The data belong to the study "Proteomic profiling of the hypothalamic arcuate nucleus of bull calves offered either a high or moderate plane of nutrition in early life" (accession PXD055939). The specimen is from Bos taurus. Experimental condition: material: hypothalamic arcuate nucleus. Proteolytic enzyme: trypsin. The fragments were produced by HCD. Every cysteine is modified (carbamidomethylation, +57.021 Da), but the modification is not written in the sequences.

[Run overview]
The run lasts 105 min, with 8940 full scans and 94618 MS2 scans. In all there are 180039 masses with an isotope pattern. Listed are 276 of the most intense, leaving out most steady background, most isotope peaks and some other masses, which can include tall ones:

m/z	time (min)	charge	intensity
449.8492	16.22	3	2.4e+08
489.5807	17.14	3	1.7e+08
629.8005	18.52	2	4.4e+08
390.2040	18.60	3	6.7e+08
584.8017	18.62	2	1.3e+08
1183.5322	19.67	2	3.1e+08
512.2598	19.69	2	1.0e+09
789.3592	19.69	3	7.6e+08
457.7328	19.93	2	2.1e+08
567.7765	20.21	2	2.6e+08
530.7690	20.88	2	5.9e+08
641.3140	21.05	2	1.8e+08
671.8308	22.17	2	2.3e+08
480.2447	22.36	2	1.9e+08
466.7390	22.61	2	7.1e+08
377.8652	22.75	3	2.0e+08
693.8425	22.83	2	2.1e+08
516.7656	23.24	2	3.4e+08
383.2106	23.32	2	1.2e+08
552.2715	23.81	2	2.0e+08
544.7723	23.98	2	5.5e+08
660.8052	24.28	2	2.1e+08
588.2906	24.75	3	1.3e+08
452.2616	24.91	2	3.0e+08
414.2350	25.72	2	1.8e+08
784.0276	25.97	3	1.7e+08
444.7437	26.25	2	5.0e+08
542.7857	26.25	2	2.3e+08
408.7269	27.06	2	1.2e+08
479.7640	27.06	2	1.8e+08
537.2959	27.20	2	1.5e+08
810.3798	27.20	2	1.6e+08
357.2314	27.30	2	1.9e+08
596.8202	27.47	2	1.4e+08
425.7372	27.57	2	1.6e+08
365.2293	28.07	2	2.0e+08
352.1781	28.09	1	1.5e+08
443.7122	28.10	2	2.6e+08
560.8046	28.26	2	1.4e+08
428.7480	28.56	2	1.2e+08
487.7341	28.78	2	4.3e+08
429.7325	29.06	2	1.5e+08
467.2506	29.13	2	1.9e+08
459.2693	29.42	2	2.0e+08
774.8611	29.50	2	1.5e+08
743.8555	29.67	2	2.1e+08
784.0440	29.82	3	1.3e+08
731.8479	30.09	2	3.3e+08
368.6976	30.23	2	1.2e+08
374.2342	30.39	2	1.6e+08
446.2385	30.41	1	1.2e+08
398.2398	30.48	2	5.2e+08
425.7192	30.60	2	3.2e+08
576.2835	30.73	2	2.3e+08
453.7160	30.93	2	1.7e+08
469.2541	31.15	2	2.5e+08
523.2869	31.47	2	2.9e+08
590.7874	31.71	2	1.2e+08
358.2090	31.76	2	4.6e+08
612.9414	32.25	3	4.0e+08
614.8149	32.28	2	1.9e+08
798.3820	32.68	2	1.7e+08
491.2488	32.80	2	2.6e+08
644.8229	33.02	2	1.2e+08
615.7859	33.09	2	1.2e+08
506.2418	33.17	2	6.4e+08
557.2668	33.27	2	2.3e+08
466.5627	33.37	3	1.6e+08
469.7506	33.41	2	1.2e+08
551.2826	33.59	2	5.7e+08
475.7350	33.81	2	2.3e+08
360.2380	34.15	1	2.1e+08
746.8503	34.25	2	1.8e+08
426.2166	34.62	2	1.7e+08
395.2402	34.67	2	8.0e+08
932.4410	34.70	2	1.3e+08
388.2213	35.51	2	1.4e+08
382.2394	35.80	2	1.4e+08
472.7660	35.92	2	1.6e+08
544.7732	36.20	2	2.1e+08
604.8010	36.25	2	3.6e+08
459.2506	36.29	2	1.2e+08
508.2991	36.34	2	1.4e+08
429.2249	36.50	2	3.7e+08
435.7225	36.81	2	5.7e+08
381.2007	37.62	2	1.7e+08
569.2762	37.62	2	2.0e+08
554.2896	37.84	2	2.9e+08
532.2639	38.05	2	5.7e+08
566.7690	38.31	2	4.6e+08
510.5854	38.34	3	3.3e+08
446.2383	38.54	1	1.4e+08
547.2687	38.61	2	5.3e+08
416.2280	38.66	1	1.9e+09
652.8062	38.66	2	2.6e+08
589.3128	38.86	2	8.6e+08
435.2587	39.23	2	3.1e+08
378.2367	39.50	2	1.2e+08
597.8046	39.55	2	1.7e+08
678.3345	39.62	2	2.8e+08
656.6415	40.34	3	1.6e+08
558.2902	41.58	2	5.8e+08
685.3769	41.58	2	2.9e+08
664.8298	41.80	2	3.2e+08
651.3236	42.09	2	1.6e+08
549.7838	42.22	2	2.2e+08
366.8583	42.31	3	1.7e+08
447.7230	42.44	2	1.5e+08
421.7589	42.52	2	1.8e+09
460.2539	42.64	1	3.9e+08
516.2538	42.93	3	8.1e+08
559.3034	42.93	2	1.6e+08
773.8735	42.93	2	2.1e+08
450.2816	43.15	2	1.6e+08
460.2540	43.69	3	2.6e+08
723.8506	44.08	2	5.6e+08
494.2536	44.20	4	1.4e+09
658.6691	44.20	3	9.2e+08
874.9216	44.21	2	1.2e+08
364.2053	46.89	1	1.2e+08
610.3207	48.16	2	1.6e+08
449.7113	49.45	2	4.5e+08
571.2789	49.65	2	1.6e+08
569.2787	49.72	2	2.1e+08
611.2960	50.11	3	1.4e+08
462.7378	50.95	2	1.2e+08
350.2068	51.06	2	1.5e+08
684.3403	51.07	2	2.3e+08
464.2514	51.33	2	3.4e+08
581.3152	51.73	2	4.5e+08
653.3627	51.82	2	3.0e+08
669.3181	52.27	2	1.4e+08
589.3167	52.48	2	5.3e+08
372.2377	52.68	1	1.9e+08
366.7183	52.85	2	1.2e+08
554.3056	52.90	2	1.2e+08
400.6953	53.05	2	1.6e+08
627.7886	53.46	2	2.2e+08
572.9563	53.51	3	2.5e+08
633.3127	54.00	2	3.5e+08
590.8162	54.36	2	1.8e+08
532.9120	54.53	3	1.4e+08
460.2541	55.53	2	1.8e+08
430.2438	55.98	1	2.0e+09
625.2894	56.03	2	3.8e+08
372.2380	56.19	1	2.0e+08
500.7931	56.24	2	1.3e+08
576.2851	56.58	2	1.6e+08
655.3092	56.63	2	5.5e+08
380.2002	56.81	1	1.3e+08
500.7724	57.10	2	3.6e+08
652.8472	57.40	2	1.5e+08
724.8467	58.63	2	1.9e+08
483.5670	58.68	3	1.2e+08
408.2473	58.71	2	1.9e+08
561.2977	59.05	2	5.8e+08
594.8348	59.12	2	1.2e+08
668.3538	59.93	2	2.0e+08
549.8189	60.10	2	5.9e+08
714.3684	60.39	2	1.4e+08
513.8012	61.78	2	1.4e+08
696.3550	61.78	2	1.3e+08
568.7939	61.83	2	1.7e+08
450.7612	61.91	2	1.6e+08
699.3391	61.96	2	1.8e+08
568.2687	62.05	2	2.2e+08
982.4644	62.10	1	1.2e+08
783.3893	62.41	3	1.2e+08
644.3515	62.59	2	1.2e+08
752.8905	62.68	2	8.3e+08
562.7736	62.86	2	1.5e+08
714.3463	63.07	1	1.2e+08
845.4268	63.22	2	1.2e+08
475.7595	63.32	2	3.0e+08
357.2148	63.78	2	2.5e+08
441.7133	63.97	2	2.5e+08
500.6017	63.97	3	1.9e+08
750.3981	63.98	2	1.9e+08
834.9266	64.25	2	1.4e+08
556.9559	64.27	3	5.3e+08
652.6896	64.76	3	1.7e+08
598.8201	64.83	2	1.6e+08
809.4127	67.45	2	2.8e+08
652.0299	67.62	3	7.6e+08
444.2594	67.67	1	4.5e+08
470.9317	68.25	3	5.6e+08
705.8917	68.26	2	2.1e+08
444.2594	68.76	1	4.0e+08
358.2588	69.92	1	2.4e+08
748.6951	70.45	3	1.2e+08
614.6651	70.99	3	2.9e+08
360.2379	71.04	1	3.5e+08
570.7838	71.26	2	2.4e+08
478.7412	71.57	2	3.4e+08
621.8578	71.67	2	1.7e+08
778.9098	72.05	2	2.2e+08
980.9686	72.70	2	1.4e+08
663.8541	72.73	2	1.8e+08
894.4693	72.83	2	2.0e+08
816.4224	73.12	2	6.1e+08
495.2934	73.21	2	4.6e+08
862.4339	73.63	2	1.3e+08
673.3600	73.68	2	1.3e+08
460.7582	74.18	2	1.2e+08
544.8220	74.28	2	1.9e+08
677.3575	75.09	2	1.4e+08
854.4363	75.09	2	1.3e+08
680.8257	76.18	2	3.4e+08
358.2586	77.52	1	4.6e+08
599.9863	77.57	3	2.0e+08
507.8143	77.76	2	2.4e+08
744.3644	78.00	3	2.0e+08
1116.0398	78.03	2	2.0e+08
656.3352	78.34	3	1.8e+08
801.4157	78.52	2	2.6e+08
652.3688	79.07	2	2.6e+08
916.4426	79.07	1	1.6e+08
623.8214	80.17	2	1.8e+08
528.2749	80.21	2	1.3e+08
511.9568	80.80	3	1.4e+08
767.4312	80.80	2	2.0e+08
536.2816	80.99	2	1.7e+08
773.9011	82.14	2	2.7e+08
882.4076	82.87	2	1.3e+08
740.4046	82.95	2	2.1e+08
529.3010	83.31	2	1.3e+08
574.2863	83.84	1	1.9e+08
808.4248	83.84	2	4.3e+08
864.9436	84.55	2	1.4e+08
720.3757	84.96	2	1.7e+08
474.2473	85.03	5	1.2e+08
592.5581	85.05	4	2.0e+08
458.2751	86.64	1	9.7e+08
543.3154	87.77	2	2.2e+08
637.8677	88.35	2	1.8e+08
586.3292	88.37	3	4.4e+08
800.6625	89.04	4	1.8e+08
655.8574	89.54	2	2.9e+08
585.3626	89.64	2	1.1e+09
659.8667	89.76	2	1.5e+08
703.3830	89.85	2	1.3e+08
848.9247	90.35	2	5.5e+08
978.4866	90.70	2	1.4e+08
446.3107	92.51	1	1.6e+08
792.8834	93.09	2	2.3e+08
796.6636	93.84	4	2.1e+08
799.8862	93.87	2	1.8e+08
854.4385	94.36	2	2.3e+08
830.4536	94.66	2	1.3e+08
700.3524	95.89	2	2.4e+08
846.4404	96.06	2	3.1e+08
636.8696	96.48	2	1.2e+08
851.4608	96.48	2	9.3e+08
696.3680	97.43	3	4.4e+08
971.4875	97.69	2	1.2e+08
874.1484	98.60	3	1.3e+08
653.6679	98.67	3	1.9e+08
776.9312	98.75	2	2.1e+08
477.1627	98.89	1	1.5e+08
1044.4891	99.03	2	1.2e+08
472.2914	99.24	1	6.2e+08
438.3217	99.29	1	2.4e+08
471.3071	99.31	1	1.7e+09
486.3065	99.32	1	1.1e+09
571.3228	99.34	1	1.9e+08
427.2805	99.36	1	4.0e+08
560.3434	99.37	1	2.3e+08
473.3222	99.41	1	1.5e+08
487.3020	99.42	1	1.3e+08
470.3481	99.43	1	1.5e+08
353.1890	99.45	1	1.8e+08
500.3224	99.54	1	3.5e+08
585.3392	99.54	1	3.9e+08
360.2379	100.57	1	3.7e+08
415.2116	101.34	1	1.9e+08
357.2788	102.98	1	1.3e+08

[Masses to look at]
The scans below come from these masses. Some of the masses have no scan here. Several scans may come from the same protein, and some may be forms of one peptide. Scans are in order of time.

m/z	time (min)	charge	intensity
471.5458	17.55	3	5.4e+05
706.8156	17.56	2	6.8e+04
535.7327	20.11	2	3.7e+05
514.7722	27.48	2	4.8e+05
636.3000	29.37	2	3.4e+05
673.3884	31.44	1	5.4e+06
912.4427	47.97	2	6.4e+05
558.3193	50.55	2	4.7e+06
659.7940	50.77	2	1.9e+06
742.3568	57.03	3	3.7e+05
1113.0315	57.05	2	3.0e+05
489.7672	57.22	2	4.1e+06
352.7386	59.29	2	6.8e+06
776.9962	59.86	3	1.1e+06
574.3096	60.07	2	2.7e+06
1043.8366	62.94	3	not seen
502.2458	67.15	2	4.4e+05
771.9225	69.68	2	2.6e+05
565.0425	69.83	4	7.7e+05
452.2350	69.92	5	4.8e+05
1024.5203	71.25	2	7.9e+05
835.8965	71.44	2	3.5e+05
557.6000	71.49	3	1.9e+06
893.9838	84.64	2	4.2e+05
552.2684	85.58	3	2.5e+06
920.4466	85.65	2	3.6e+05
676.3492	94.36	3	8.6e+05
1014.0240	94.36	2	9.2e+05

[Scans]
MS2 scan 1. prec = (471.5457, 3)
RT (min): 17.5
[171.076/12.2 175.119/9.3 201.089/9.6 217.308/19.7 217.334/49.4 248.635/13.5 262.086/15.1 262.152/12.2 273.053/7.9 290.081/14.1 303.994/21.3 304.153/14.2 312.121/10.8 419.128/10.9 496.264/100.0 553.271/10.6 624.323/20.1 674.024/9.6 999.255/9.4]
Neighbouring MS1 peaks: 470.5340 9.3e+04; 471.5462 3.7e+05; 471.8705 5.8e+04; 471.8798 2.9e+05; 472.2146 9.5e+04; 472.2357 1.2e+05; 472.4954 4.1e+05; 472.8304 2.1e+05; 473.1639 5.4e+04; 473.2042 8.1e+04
Candidate peptides:
1. CEEEAAVQPHSR (confidence 99%)
From: LIM and calponin homology domains 1 (LIMCH1, A0A3Q1MRR5)
Ion assignments:
- y1, 175.119
- y2, 262.152
- y4, 496.264
- y4^2, 248.635
- y5, 624.323
- b2, 290.081
- b3, 419.128
- y5-17^2, 304.153
- y10-18^2, 553.271
- a2, 262.086
- int(EA), 201.089

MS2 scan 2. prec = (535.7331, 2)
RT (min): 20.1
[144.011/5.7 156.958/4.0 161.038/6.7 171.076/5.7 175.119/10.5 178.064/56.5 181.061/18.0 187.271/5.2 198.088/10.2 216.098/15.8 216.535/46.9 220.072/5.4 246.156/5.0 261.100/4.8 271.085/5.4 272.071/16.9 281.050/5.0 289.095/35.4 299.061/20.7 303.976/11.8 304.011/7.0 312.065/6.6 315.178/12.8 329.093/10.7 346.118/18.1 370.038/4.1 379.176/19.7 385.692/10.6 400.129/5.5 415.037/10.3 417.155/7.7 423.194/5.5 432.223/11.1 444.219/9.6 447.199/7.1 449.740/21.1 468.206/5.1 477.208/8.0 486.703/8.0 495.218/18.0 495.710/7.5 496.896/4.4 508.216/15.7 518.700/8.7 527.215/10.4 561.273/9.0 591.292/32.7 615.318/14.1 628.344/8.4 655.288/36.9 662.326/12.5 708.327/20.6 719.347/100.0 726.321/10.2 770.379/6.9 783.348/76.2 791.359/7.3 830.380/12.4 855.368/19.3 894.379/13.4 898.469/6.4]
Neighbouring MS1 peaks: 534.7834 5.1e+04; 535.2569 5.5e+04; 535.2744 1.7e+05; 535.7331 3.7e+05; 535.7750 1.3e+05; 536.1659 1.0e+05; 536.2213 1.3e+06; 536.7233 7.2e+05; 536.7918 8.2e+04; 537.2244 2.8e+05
Candidate peptides:
1. SQM[Oxidation]FEGEAR (confidence 90%)
From: LIM and calponin homology domains 1 (LIMCH1, A0A3Q1MRR5)
Ion assignments:
- y1, 175.119
- y2, 246.156
- y4, 432.223
- y6, 708.327
- y7, 855.368
- b2, 216.098
- b2-18, 198.088
- prec-17^2, 527.215
Looks chimeric with: CQGAFEGM[Oxidation]R (2+, m/z 536.22): b2 289.095, b3 346.118, y3 379.176, b4 417.155, y4 508.216, y5 655.288, y6 726.321, y7 783.348

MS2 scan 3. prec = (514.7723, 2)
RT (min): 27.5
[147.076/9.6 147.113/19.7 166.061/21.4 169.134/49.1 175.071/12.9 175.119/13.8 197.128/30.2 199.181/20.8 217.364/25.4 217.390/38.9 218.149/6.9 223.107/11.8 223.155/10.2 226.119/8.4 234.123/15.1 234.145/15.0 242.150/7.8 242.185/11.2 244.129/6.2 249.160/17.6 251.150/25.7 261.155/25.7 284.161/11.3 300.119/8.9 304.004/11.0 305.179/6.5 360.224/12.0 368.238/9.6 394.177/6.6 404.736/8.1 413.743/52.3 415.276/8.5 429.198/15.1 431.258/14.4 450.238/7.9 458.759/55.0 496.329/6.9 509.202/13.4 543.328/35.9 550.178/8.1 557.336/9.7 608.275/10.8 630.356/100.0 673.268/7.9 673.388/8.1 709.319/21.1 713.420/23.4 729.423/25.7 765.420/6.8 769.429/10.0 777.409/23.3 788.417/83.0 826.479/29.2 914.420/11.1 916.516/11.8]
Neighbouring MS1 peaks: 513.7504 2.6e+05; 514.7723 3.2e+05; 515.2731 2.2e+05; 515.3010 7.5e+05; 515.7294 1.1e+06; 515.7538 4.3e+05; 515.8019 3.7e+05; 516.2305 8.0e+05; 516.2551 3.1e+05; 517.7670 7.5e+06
Candidate peptides:
1. SDPVSPTVAR (confidence 99%)
From: Ubiquitin carboxyl-terminal hydrolase 19 (USP19, F1MUD4)
Ion assignments:
- y1, 175.119
- y5, 543.328
- y6, 630.356
- y7, 729.423
- y8, 826.479
- y8^2, 413.743
- b3, 300.119
- y8-18^2, 404.736
- a2, 175.071
- int(PVS), 284.161
Looks chimeric with: SSFTVDCSK (2+, m/z 515.73): y1 147.113, y2 234.145, y3 394.177, y4 509.202, y5 608.275, y6 709.319

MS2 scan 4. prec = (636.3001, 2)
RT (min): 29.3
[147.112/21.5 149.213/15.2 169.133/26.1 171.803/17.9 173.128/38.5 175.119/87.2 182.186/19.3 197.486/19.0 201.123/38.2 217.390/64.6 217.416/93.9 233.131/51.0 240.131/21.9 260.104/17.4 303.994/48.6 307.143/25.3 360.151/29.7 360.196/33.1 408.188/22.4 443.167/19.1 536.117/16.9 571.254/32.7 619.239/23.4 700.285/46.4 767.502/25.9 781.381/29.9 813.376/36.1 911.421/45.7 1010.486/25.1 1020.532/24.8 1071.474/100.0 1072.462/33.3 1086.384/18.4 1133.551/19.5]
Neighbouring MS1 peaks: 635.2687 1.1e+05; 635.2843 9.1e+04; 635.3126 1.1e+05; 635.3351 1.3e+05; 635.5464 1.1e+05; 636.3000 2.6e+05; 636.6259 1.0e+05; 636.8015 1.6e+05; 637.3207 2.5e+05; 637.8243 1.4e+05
Candidate peptides:
1. VTGSNLEYTCK (confidence 99%)
From: KN motif and ankyrin repeat domains 1 (KANK1, F1N1B8)
Ion assignments:
- y1, 147.112
- y2, 307.143
- y3, 408.188
- y4, 571.254
- y5, 700.285
- y6, 813.376
- y9, 1071.474
- b2, 201.123
- b3-18, 240.131
- a2, 173.128
- int(TGSN), 360.151

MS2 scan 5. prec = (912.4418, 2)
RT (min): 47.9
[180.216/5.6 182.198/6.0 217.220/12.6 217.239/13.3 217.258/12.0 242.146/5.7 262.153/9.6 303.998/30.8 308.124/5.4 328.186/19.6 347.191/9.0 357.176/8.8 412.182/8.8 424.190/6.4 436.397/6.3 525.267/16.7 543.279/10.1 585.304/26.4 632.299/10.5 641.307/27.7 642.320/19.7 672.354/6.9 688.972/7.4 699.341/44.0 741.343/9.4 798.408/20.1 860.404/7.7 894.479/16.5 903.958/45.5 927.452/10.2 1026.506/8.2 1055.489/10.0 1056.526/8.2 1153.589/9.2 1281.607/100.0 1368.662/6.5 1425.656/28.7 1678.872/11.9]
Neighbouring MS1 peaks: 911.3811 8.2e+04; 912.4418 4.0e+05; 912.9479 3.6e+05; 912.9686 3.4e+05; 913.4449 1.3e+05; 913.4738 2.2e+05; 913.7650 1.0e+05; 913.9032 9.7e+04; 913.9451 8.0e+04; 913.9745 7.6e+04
Candidate peptides:
1. VDLAGSPEQEVGGPPESR (confidence 99%)
From: G-protein-signaling modulator 1 (GPSM1, A0A3Q1MKT3)
Ion assignments:
- y2, 262.153
- y5, 585.304
- y6, 642.320
- y7, 699.341
- y8, 798.408
- y9, 927.452
- y12, 1281.607
- y12^2, 641.307
- y14, 1425.656
- b3, 328.186
- b6, 543.279
- y12-18^2, 632.299
- b6-18, 525.267
- int(QEV), 357.176

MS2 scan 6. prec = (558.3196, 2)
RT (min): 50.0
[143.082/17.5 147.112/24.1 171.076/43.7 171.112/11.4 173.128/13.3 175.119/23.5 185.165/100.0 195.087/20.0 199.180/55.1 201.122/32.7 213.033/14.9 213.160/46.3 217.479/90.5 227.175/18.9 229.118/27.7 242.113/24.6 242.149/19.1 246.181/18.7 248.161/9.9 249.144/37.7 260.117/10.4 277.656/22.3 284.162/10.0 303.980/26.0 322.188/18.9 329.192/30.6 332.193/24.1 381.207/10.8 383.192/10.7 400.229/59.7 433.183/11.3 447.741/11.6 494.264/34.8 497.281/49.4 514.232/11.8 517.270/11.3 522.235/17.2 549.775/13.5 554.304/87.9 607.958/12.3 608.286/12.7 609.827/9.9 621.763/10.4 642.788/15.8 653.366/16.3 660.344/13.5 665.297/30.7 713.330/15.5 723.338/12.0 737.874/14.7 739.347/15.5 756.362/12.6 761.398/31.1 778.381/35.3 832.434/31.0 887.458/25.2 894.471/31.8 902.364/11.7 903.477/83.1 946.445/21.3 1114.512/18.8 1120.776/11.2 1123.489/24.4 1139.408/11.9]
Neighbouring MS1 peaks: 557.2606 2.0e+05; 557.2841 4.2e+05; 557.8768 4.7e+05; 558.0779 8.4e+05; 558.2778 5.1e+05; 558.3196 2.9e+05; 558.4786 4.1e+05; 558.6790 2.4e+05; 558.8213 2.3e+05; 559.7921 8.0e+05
Candidate peptides:
1. LVAATGELDVK (confidence 99%)
From: EPM2A interacting protein 1 (EPM2AIP1, A0AAA9T2N9)
Ion assignments:
- y1, 147.112
- y2, 246.181
- y6, 660.344
- y7, 761.398
- y7^2, 381.207
- y8, 832.434
- y9, 903.477
- b2, 213.160
- a2, 185.165
- int(VAA), 242.149

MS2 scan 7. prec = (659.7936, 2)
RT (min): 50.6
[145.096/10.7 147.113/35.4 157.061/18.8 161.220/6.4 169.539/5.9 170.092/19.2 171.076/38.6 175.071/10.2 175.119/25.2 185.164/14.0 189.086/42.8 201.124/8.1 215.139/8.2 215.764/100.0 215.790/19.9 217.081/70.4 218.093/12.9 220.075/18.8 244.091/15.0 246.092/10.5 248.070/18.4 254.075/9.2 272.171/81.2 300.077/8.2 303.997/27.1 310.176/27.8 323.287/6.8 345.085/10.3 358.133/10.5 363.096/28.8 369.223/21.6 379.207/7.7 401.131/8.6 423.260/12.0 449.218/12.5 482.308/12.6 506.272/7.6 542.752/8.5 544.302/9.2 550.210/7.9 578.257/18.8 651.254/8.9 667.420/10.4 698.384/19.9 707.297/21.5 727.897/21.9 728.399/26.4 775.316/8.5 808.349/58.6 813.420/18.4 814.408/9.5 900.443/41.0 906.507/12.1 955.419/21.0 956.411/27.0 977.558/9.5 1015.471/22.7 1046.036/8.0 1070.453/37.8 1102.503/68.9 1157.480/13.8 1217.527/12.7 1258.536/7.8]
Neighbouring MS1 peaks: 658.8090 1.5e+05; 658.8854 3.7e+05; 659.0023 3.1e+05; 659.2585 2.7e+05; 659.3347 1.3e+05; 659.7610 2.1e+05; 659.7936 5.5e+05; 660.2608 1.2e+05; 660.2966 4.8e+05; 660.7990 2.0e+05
Candidate peptides:
1. TDSDSDFQLYK (confidence 99%)
From: AMP deaminase (AMPD2, A0A3Q1M723)
Ion assignments:
- y1, 147.113
- y2, 310.176
- y3, 423.260
- y5, 698.384
- y6, 813.420
- y7, 900.443
- y8, 1015.471
- y9, 1102.503
- y10, 1217.527
- b2, 217.081
- y9-18^2, 542.752
- b4-18, 401.131
- a2, 189.086

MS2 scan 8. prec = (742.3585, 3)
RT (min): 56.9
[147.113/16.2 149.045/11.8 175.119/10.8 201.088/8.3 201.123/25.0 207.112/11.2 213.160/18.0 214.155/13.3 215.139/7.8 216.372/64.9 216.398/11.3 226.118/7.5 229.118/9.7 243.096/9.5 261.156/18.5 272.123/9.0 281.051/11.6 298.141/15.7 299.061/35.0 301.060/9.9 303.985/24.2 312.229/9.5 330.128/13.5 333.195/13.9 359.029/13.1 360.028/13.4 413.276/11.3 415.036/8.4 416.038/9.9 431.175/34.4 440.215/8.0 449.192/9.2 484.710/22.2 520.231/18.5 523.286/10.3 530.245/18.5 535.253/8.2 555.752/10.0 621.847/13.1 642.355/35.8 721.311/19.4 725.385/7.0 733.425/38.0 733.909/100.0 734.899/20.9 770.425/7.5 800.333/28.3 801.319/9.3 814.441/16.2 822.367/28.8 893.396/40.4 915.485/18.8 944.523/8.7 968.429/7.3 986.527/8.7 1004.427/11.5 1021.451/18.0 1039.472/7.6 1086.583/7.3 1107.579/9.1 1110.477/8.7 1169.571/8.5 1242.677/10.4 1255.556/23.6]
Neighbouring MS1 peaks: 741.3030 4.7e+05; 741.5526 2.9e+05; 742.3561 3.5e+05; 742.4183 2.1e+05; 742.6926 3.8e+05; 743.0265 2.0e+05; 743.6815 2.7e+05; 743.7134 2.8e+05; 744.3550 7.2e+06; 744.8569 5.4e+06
Candidate peptides:
1. CPLEDGQPAAAEATATPALEGR (confidence 90%)
From: G-protein-signaling modulator 1 (GPSM1, A0A3Q1MKT3)
Ion assignments:
- y1, 175.119
- y6, 642.355
- y8, 814.441
- y9, 915.485
- y10, 986.527
- b7, 800.333
- b9, 968.429
- b10, 1039.472
- b11, 1110.477
- y7-18, 725.385
- y12-17, 1169.571
- b10-18, 1021.451
Looks chimeric with: EVSFQATGESDWK (2+, m/z 742.34): y1 147.113, b2 229.118, y2 333.195, y4 535.253, y6 721.311, y7 822.367, y8 893.396, y11 1255.556

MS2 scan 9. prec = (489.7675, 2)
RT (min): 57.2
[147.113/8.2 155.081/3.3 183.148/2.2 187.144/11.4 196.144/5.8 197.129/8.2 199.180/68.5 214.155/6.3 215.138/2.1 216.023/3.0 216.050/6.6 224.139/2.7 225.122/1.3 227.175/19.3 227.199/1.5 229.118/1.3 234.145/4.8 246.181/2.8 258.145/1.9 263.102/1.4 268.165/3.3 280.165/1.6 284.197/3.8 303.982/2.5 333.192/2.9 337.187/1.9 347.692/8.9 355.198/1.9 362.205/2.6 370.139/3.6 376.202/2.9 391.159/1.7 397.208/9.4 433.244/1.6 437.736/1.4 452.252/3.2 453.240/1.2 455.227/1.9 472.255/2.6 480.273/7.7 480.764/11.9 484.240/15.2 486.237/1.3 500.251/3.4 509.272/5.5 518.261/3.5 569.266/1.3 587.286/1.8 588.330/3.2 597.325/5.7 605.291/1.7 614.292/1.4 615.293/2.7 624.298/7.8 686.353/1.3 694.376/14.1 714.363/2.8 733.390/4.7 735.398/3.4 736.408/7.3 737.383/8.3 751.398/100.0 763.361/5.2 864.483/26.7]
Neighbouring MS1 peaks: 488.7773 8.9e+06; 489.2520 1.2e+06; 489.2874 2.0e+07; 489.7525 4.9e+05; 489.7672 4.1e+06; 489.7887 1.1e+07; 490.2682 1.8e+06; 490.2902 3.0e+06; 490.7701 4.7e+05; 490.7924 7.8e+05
Candidate peptides:
1. QLLDFSQK (confidence 90%)
From: Exportin-1 (XPO1, E1BE98)
Ion assignments:
- y1, 147.113
- y3, 362.205
- y4, 509.272
- y5, 624.298
- y6, 737.383
- y2-17, 258.145
- b2-18, 224.139
- b2-17, 225.122
- b4-18, 452.252
- b6-18, 686.353
- a2, 214.155
- prec-18^2, 480.764
Looks chimeric with: ILGPLSYSK (2+, m/z 489.29): b2 227.175, y2 234.145, b3 284.197, y3 397.208, y4 484.240, y5 597.325, y6 694.376, y7 751.398, y8 864.483

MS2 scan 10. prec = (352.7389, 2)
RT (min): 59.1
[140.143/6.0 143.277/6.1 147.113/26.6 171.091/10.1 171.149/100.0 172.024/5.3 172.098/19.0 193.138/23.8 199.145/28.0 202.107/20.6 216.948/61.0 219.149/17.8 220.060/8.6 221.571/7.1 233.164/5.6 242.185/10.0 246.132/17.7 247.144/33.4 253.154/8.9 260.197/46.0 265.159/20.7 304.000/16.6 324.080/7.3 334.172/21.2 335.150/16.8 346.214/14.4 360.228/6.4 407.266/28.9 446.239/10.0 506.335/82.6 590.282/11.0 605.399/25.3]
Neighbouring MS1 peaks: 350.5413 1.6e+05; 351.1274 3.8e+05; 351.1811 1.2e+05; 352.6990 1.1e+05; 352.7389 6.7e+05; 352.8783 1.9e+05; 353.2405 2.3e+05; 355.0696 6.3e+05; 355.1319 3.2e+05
Candidate peptides: not identified

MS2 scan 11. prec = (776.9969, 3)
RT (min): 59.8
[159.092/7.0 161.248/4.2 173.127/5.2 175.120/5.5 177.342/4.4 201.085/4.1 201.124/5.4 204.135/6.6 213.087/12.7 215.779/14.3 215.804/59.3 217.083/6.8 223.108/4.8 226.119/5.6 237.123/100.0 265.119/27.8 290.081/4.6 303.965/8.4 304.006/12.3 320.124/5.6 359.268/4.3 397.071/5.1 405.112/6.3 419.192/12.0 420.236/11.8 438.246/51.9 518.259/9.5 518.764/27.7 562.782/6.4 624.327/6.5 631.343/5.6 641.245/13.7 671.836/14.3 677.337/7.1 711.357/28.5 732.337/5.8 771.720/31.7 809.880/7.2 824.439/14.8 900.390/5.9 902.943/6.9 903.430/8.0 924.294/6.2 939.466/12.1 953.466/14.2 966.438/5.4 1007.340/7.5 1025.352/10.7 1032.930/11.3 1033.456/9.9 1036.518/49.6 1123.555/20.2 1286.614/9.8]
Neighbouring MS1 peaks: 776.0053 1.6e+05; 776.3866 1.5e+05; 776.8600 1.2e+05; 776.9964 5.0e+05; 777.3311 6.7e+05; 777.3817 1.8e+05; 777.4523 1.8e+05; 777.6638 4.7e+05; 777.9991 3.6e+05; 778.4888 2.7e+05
Candidate peptides:
1. TYSECEDGTYSPDISWPHGK (confidence 99%)
From: Phosphatidylserine synthase 1 (PTDSS1, Q2KHY9)
Ion assignments:
- y2, 204.135
- y4, 438.246
- y5, 624.327
- y6, 711.357
- y7, 824.439
- y8, 939.466
- y9, 1036.518
- y9^2, 518.764
- y10, 1123.555
- y11, 1286.614
- y18^2, 1032.930
- b2, 265.119
- y4-18, 420.236
- b8-18, 924.294
- b9-18, 1025.352
- a2, 237.123
- int(IS-28), 173.127
- int(IS), 201.124
- int(PD), 213.087
- int(SE), 217.083
- int(EC), 290.081
- imm W, 159.092

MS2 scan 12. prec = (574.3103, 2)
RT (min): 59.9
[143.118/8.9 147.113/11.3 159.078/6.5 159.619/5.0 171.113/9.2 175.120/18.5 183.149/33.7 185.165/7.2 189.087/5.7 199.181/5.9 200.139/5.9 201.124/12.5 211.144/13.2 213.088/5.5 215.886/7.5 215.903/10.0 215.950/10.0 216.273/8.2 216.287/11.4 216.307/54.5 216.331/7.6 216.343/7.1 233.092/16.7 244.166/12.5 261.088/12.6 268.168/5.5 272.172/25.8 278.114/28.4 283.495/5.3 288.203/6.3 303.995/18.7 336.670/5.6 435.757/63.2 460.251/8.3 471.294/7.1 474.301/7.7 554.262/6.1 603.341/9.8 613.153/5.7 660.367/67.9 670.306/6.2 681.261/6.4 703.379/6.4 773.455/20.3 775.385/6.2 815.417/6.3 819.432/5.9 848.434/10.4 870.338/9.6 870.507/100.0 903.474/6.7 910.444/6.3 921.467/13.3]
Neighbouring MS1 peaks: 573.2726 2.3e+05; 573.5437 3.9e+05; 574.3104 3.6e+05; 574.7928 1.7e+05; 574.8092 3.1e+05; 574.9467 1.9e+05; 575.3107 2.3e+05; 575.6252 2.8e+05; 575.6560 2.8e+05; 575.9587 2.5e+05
Candidate peptides:
1. YNPIGESVLR (confidence 99%)
From: AMP deaminase (AMPD2, A0A3Q1M723)
Ion assignments:
- y1, 175.120
- y2, 288.203
- y4, 474.301
- y5, 603.341
- y6, 660.367
- y7, 773.455
- y8, 870.507
- y8^2, 435.757
- b2, 278.114
- b2-17, 261.088
- int(IG-28), 143.118
- int(IG), 171.113
- int(PI-28), 183.149
- int(PI), 211.144
- int(PIG), 268.168

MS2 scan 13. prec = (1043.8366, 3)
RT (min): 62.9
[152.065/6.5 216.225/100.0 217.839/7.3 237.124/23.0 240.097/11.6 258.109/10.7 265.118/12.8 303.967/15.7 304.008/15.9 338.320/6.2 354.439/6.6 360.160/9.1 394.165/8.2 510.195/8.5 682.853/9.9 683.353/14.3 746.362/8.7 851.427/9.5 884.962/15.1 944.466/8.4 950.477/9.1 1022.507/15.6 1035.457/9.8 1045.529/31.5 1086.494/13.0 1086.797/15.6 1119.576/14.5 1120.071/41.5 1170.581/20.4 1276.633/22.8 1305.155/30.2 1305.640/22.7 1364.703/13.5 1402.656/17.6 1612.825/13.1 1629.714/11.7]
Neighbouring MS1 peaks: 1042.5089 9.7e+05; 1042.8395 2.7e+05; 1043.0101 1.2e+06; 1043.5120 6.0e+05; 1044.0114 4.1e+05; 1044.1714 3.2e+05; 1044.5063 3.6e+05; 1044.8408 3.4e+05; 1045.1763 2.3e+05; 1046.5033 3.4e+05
Candidate peptides:
1. TYEQGPDTPVSADAPVHPPVLEQHPYER (confidence 60%)
From: AMP deaminase (AMPD2, A0A3Q1M723), if the peptide is right
Ion assignments:
- y9, 1170.581
- y11, 1364.703
- y11^2, 682.853
- y15^2, 884.962
- y20^2, 1119.576
- b2, 265.118
- b3, 394.165
- a2, 237.124
- y11^2+i, 683.353

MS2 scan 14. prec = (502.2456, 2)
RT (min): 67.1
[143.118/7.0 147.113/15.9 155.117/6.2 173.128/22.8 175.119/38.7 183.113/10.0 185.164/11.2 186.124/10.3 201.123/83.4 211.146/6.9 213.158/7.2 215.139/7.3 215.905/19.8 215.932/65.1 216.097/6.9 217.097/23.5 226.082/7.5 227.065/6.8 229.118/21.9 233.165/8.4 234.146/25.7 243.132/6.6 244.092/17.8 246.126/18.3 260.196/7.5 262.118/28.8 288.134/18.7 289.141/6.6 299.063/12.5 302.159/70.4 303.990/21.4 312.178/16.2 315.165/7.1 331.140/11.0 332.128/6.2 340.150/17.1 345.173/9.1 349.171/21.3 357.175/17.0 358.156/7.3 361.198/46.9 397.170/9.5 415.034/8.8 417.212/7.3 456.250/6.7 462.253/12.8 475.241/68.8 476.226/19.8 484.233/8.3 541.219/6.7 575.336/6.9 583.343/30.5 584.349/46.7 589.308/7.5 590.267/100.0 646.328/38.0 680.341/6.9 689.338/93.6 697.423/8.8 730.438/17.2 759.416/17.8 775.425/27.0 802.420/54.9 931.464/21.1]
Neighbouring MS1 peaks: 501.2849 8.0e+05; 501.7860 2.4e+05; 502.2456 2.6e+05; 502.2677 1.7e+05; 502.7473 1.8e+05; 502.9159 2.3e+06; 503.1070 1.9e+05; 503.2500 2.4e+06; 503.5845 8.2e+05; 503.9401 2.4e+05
Candidate peptides:
1. EDLGLDWR (confidence 90%)
From: Ubiquitin carboxyl-terminal hydrolase 19 (USP19, F1MUD4)
Ion assignments:
- y1, 175.119
- y2, 361.198
- y3, 476.226
- y4, 589.308
- y5, 646.328
- y6, 759.416
- b3, 358.156
- b2-18, 227.065
- b3-18, 340.150
- b4-18, 397.170

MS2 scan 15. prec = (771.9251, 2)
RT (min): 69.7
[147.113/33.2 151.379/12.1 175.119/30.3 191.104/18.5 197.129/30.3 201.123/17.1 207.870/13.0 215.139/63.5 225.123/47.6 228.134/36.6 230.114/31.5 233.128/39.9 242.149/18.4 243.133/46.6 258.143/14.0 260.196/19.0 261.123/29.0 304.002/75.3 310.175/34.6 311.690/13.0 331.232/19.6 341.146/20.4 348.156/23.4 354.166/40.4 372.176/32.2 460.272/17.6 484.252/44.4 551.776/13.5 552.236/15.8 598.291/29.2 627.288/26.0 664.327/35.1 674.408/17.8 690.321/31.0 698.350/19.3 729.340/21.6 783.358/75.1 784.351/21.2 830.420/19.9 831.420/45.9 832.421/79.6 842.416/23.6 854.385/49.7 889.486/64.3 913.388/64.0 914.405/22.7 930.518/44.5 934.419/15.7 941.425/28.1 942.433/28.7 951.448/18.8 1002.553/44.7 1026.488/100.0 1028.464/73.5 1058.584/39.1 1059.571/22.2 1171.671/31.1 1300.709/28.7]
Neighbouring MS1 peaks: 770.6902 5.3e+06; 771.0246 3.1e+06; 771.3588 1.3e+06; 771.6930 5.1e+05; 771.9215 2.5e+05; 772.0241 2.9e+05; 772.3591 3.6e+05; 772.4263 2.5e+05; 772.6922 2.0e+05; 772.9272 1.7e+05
Candidate peptides:
1. EIELQQQTIEALK (confidence 99%)
From: KN motif and ankyrin repeat domains 1 (KANK1, F1N1B8)
Ion assignments:
- y1, 147.113
- y2, 260.196
- y3, 331.232
- y4, 460.272
- y6, 674.408
- y8, 930.518
- y9, 1058.584
- y10, 1171.671
- y11, 1300.709
- b2, 243.133
- b3, 372.176
- b2-18, 225.123
- b3-18, 354.166
- a2, 215.139

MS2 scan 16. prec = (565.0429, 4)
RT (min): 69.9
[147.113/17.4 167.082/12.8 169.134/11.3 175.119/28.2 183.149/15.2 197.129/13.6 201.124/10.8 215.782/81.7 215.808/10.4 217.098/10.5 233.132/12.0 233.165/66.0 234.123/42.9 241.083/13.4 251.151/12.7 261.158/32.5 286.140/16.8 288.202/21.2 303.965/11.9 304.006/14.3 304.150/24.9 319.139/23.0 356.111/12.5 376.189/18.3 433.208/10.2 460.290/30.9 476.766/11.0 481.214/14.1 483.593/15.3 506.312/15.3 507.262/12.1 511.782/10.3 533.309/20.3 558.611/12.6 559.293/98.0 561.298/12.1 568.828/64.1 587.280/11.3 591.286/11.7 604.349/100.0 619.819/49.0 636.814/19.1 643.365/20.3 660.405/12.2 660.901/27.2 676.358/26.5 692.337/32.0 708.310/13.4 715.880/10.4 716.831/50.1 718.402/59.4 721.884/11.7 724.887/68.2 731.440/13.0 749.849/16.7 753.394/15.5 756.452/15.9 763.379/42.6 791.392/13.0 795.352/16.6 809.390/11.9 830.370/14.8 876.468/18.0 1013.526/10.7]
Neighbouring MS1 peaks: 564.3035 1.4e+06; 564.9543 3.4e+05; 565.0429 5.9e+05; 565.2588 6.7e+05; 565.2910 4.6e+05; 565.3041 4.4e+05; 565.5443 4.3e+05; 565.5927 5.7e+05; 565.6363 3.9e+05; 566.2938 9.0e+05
Candidate peptides:
1. NQHTLSQPLTDEHLHALFR (confidence 99%)
From: EPM2A interacting protein 1 (EPM2AIP1, A0AAA9T2N9)
Ion assignments:
- y1, 175.119
- y4, 506.312
- y5, 643.365
- y6, 756.452
- y8^2, 511.782
- y10^2, 619.819
- y11^2, 676.358
- y12^2, 724.887
- y12^3, 483.593
- b4, 481.214
- b7, 809.390
- y12-18^2, 715.880
Looks chimeric with: NFCVCHLATGDMLR (3+, m/z 565.26): y2 288.202, y6 692.337, y7 763.379, y8 876.468, y9 1013.526

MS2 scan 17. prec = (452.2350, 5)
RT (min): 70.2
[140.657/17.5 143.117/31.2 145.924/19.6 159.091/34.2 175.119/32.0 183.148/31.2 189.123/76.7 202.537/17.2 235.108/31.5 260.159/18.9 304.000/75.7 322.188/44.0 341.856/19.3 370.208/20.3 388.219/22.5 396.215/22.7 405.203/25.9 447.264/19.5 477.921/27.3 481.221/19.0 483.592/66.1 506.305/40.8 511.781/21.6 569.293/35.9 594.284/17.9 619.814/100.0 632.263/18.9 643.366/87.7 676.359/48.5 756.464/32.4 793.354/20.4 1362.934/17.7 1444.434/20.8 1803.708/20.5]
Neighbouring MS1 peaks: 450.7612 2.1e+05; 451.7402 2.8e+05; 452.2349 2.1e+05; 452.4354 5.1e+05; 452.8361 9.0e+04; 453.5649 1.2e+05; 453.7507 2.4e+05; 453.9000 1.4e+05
Same neutral mass as scan 16, in a different charge state and at about the same time. Shared peaks include that scan's y1, y4, y5, y6, y8^2, y10^2, y11^2 and y12^3.
Candidate peptides:
1. NQHTLSQPLTDEHLHALFR (confidence 99%)
From: EPM2A interacting protein 1 (EPM2AIP1, A0AAA9T2N9)
Ion assignments:
- y1, 175.119
- y2, 322.188
- y4, 506.305
- y5, 643.366
- y6, 756.464
- y7^2, 447.264
- y8^2, 511.781
- y9^2, 569.293
- y10^2, 619.814
- y11^2, 676.359
- y12^3, 483.592
- b4, 481.221
- b7^2, 405.203

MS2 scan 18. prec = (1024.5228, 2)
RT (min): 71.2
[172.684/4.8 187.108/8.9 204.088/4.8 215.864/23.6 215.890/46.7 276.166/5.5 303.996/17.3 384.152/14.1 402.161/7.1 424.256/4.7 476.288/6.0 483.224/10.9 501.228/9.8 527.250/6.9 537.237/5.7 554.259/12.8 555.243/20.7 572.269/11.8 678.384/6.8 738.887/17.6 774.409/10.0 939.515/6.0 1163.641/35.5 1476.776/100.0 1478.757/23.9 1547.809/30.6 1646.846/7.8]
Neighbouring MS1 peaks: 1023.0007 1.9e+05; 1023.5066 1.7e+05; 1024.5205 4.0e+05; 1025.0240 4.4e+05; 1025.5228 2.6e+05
Candidate peptides:
1. GNTEVAPSEPQLFTTTVTR (confidence 90%)
From: LIM and calponin homology domains 1 (LIMCH1, A0A3Q1MRR5)
Ion assignments:
- y2, 276.166
- y4, 476.288
- y6, 678.384
- y10, 1163.641
- y13, 1476.776
- y13^2, 738.887
- y14, 1547.809
- y14^2, 774.409
- y15, 1646.846
- b4, 402.161
- b5, 501.228
- b6, 572.269
- b4-18, 384.152
- b5-18, 483.224
- b6-18, 554.259
- b6-17, 555.243

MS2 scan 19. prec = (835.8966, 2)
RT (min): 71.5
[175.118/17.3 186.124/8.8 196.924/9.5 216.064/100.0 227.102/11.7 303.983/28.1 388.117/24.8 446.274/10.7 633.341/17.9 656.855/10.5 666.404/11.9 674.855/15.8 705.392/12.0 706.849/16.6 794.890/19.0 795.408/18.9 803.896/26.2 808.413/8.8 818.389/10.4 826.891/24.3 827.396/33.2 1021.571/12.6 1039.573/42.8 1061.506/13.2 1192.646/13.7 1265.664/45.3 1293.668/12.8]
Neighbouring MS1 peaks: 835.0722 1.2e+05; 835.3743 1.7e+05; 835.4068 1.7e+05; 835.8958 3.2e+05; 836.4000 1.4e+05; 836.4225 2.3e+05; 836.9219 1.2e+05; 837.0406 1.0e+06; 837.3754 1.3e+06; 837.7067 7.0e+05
Candidate peptides:
1. EEM[Oxidation]PEPFEHLLQR (confidence 90%)
From: Protachykinin-1 (TAC1, P01289)
Ion assignments:
- y1, 175.118
- y5, 666.404
- y8, 1039.573
- y10, 1265.664
- y10^2, 633.341
- y11^2, 706.849
- y8-18, 1021.571
- y11-64^2, 674.855
- b3-18, 388.117
- prec-64^2, 803.896
- prec-18^2, 826.891
- prec-17^2, 827.396
- int(PE), 227.102

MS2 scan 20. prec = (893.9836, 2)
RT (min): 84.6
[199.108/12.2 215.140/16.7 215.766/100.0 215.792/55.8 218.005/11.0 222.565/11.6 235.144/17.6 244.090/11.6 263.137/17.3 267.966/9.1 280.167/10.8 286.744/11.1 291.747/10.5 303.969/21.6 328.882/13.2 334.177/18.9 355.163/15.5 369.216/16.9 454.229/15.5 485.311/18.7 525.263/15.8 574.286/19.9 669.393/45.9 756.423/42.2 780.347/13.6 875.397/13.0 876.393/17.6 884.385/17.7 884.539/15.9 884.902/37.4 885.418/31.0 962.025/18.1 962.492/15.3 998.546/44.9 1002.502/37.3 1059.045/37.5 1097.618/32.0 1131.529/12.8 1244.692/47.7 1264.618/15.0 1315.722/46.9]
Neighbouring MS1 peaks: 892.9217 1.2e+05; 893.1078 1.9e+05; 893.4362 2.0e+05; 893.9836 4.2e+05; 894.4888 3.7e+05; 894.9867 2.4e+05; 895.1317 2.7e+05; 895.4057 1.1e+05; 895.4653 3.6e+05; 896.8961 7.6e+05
Candidate peptides:
1. SSPTVAFVELSPSPQLK (confidence 90%)
From: LIM and calponin homology domains 1 (LIMCH1, A0A3Q1MRR5)
Ion assignments:
- y4, 485.311
- y6, 669.393
- y7, 756.423
- y9, 998.546
- y10, 1097.618
- y11, 1244.692
- y12, 1315.722
- b4-18, 355.163
- b5-18, 454.229
- b6-18, 525.263

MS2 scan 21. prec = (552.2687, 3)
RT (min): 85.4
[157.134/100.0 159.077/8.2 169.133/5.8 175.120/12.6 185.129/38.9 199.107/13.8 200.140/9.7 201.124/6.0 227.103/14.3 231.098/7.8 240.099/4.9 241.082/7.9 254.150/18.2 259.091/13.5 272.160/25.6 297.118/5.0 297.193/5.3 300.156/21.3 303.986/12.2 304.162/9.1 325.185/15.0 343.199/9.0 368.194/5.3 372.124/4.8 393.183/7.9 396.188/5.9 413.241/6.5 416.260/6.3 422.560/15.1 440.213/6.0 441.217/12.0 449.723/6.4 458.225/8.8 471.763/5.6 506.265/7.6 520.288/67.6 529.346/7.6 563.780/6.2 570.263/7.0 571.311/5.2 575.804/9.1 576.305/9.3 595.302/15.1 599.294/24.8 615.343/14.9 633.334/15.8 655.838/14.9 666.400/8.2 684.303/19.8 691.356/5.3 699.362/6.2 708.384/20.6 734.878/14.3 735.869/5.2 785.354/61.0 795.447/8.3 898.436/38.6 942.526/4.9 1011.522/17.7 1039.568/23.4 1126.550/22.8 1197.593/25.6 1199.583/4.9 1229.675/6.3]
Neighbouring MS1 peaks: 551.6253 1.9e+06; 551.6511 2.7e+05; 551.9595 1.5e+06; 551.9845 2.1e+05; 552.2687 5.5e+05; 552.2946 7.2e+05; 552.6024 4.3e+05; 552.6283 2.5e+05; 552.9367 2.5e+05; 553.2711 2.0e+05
Compared with scan 19, this peptide measures about 15.99 Da lighter. Recurring here: that scan's y1, y5, y8 and y10^2.
Candidate peptides:
1. EEMPEPFEHLLQR (confidence 99%)
From: Protachykinin-1 (TAC1, P01289)
Ion assignments:
- y1, 175.120
- y3, 416.260
- y4, 529.346
- y5, 666.400
- y6, 795.447
- y7, 942.526
- y7^2, 471.763
- y8, 1039.568
- y8^2, 520.288
- y10^2, 633.334
- y10^3, 422.560
- b2, 259.091
- y9-18^2, 575.804
- y9-17^2, 576.305
- b2-18, 241.082
- b3-18, 372.124
- a2, 231.098
Looks chimeric with: ALSAIADLLTNEHER (3+, m/z 551.62): b2 185.129, b3 272.160, y2 304.162, b4 343.199, y3 441.217, y4 570.263, y5 684.303, y6 785.354, y7 898.436, y8 1011.522, y9 1126.550, y10 1197.593

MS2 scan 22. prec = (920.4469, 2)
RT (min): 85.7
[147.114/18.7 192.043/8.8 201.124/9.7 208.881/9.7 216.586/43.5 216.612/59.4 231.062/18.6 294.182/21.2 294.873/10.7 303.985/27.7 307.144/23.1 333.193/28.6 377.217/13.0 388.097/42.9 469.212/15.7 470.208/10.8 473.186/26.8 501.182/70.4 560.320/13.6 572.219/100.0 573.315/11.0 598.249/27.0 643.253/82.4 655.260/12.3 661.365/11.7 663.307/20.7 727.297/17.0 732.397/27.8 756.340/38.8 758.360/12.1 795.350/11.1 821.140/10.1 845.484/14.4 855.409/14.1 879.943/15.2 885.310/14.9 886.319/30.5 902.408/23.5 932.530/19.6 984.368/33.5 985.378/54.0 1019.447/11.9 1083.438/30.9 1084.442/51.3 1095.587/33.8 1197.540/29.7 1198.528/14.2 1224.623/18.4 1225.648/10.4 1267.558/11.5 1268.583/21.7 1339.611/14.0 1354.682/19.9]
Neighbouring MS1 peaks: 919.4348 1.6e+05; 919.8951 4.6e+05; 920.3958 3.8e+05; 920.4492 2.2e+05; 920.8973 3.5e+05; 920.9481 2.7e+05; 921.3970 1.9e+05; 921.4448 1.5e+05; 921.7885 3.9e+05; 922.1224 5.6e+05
Candidate peptides:
1. EPLM[Oxidation]EEYSIATQVWK (confidence 99%)
From: AMP deaminase (AMPD2, A0A3Q1M723)
Ion assignments:
- y1, 147.114
- y2, 333.193
- y4, 560.320
- y5, 661.365
- y6, 732.397
- y7, 845.484
- y8, 932.530
- y9, 1095.587
- y10, 1224.623
- b4-18, 469.212
- b5-18, 598.249
- b6-18, 727.297

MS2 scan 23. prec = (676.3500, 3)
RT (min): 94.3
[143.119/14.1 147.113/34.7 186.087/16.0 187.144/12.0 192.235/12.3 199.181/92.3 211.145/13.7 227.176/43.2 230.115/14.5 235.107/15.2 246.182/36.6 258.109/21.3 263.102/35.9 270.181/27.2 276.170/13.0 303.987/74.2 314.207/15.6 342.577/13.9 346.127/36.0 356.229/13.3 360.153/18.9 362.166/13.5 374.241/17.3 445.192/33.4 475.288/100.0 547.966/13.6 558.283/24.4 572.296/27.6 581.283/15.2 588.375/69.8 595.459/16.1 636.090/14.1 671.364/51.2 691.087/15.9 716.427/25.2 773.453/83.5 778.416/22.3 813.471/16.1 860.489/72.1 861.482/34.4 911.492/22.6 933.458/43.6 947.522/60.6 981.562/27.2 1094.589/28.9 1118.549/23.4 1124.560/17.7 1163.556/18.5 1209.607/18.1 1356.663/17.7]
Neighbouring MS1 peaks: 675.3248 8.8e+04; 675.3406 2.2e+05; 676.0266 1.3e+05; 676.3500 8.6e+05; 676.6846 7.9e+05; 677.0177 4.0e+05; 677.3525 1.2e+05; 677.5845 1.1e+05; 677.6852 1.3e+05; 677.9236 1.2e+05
Candidate peptides:
1. LLSEEVFDFSSGQITQVK (confidence 99%)
From: Exportin-1 (XPO1, E1BE98)
Ion assignments:
- y1, 147.113
- y2, 246.182
- y3, 374.241
- y4, 475.288
- y5, 588.375
- y6, 716.427
- y7, 773.453
- y8, 860.489
- y9, 947.522
- y10, 1094.589
- y11, 1209.607
- y12, 1356.663
- b2, 227.176
- b3, 314.207
- b5, 572.296
- b6, 671.364
- b8, 933.458
- y3-18, 356.229
- a2, 199.181
- int(GQ), 186.087
- int(TQ), 230.115
- int(FS), 235.107
- int(FD), 263.102
- int(SEE), 346.127
- int(SSGQ), 360.153
- int(SEEV), 445.192

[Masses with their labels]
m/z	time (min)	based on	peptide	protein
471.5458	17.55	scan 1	CEEEAAVQPHSR	LIMCH1
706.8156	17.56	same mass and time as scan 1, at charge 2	CEEEAAVQPHSR	LIMCH1
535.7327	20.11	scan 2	SQM[Oxidation]FEGEAR	LIMCH1
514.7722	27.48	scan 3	SDPVSPTVAR	USP19
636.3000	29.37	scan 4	VTGSNLEYTCK	KANK1
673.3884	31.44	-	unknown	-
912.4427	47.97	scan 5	VDLAGSPEQEVGGPPESR	GPSM1
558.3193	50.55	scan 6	LVAATGELDVK	EPM2AIP1
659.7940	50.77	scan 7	TDSDSDFQLYK	AMPD2
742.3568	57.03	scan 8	CPLEDGQPAAAEATATPALEGR	GPSM1
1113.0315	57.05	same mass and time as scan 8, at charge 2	CPLEDGQPAAAEATATPALEGR	GPSM1
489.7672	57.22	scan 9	QLLDFSQK	XPO1
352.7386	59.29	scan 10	unknown	-
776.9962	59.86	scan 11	TYSECEDGTYSPDISWPHGK	PTDSS1
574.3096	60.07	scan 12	YNPIGESVLR	AMPD2
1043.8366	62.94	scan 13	TYEQGPDTPVSADAPVHPPVLEQHPYER (uncertain)	AMPD2, if the peptide is right
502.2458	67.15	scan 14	EDLGLDWR	USP19
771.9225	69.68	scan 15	EIELQQQTIEALK	KANK1
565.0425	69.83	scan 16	NQHTLSQPLTDEHLHALFR	EPM2AIP1
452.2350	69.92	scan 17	NQHTLSQPLTDEHLHALFR	EPM2AIP1
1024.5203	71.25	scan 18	GNTEVAPSEPQLFTTTVTR	LIMCH1
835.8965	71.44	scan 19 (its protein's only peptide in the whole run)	EEM[Oxidation]PEPFEHLLQR	TAC1 (rests on one peptide)
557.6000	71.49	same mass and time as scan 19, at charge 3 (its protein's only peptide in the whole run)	EEM[Oxidation]PEPFEHLLQR	TAC1 (rests on one peptide)
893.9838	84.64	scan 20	SSPTVAFVELSPSPQLK	LIMCH1
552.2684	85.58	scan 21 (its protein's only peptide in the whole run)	EEMPEPFEHLLQR	TAC1 (rests on one peptide)
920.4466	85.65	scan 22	EPLM[Oxidation]EEYSIATQVWK	AMPD2
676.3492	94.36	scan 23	LLSEEVFDFSSGQITQVK	XPO1
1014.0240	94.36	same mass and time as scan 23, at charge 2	LLSEEVFDFSSGQITQVK	XPO1

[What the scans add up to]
- Scans 1, 2, 18 and 20: 4 peptides of LIM and calponin homology domains 1 (LIMCH1, A0A3Q1MRR5). These scans cover residues 877-888, 1134-1142 and 1195-1230 of its 1626 residues.
- Scans 3 and 14: 2 peptides of Ubiquitin carboxyl-terminal hydrolase 19 (USP19, F1MUD4). These scans cover residues 54-61 and 281-290 of its 1363 residues.
- Scans 4 and 15: 2 peptides of KN motif and ankyrin repeat domains 1 (KANK1, F1N1B8). These scans cover residues 459-471 and 902-912 of its 1355 residues.
- Scans 5 and 8: 2 peptides of G-protein-signaling modulator 1 (GPSM1, A0A3Q1MKT3). These scans cover residues 545-566 and 680-697 of its 705 residues.
- Scans 6, 16 and 17: 2 peptides of EPM2A interacting protein 1 (EPM2AIP1, A0AAA9T2N9). These scans cover residues 45-55 and 568-586 of its 608 residues.
- Scans 7, 12 and 22: 3 peptides of AMP deaminase (AMPD2, A0A3Q1M723). These scans cover residues 134-144, 441-450 and 731-745 of its 836 residues. Scan 13 may belong here too.
- Scans 9 and 23: 2 peptides of Exportin-1 (XPO1, E1BE98). These scans cover residues 15-22 and 173-190 of its 1071 residues.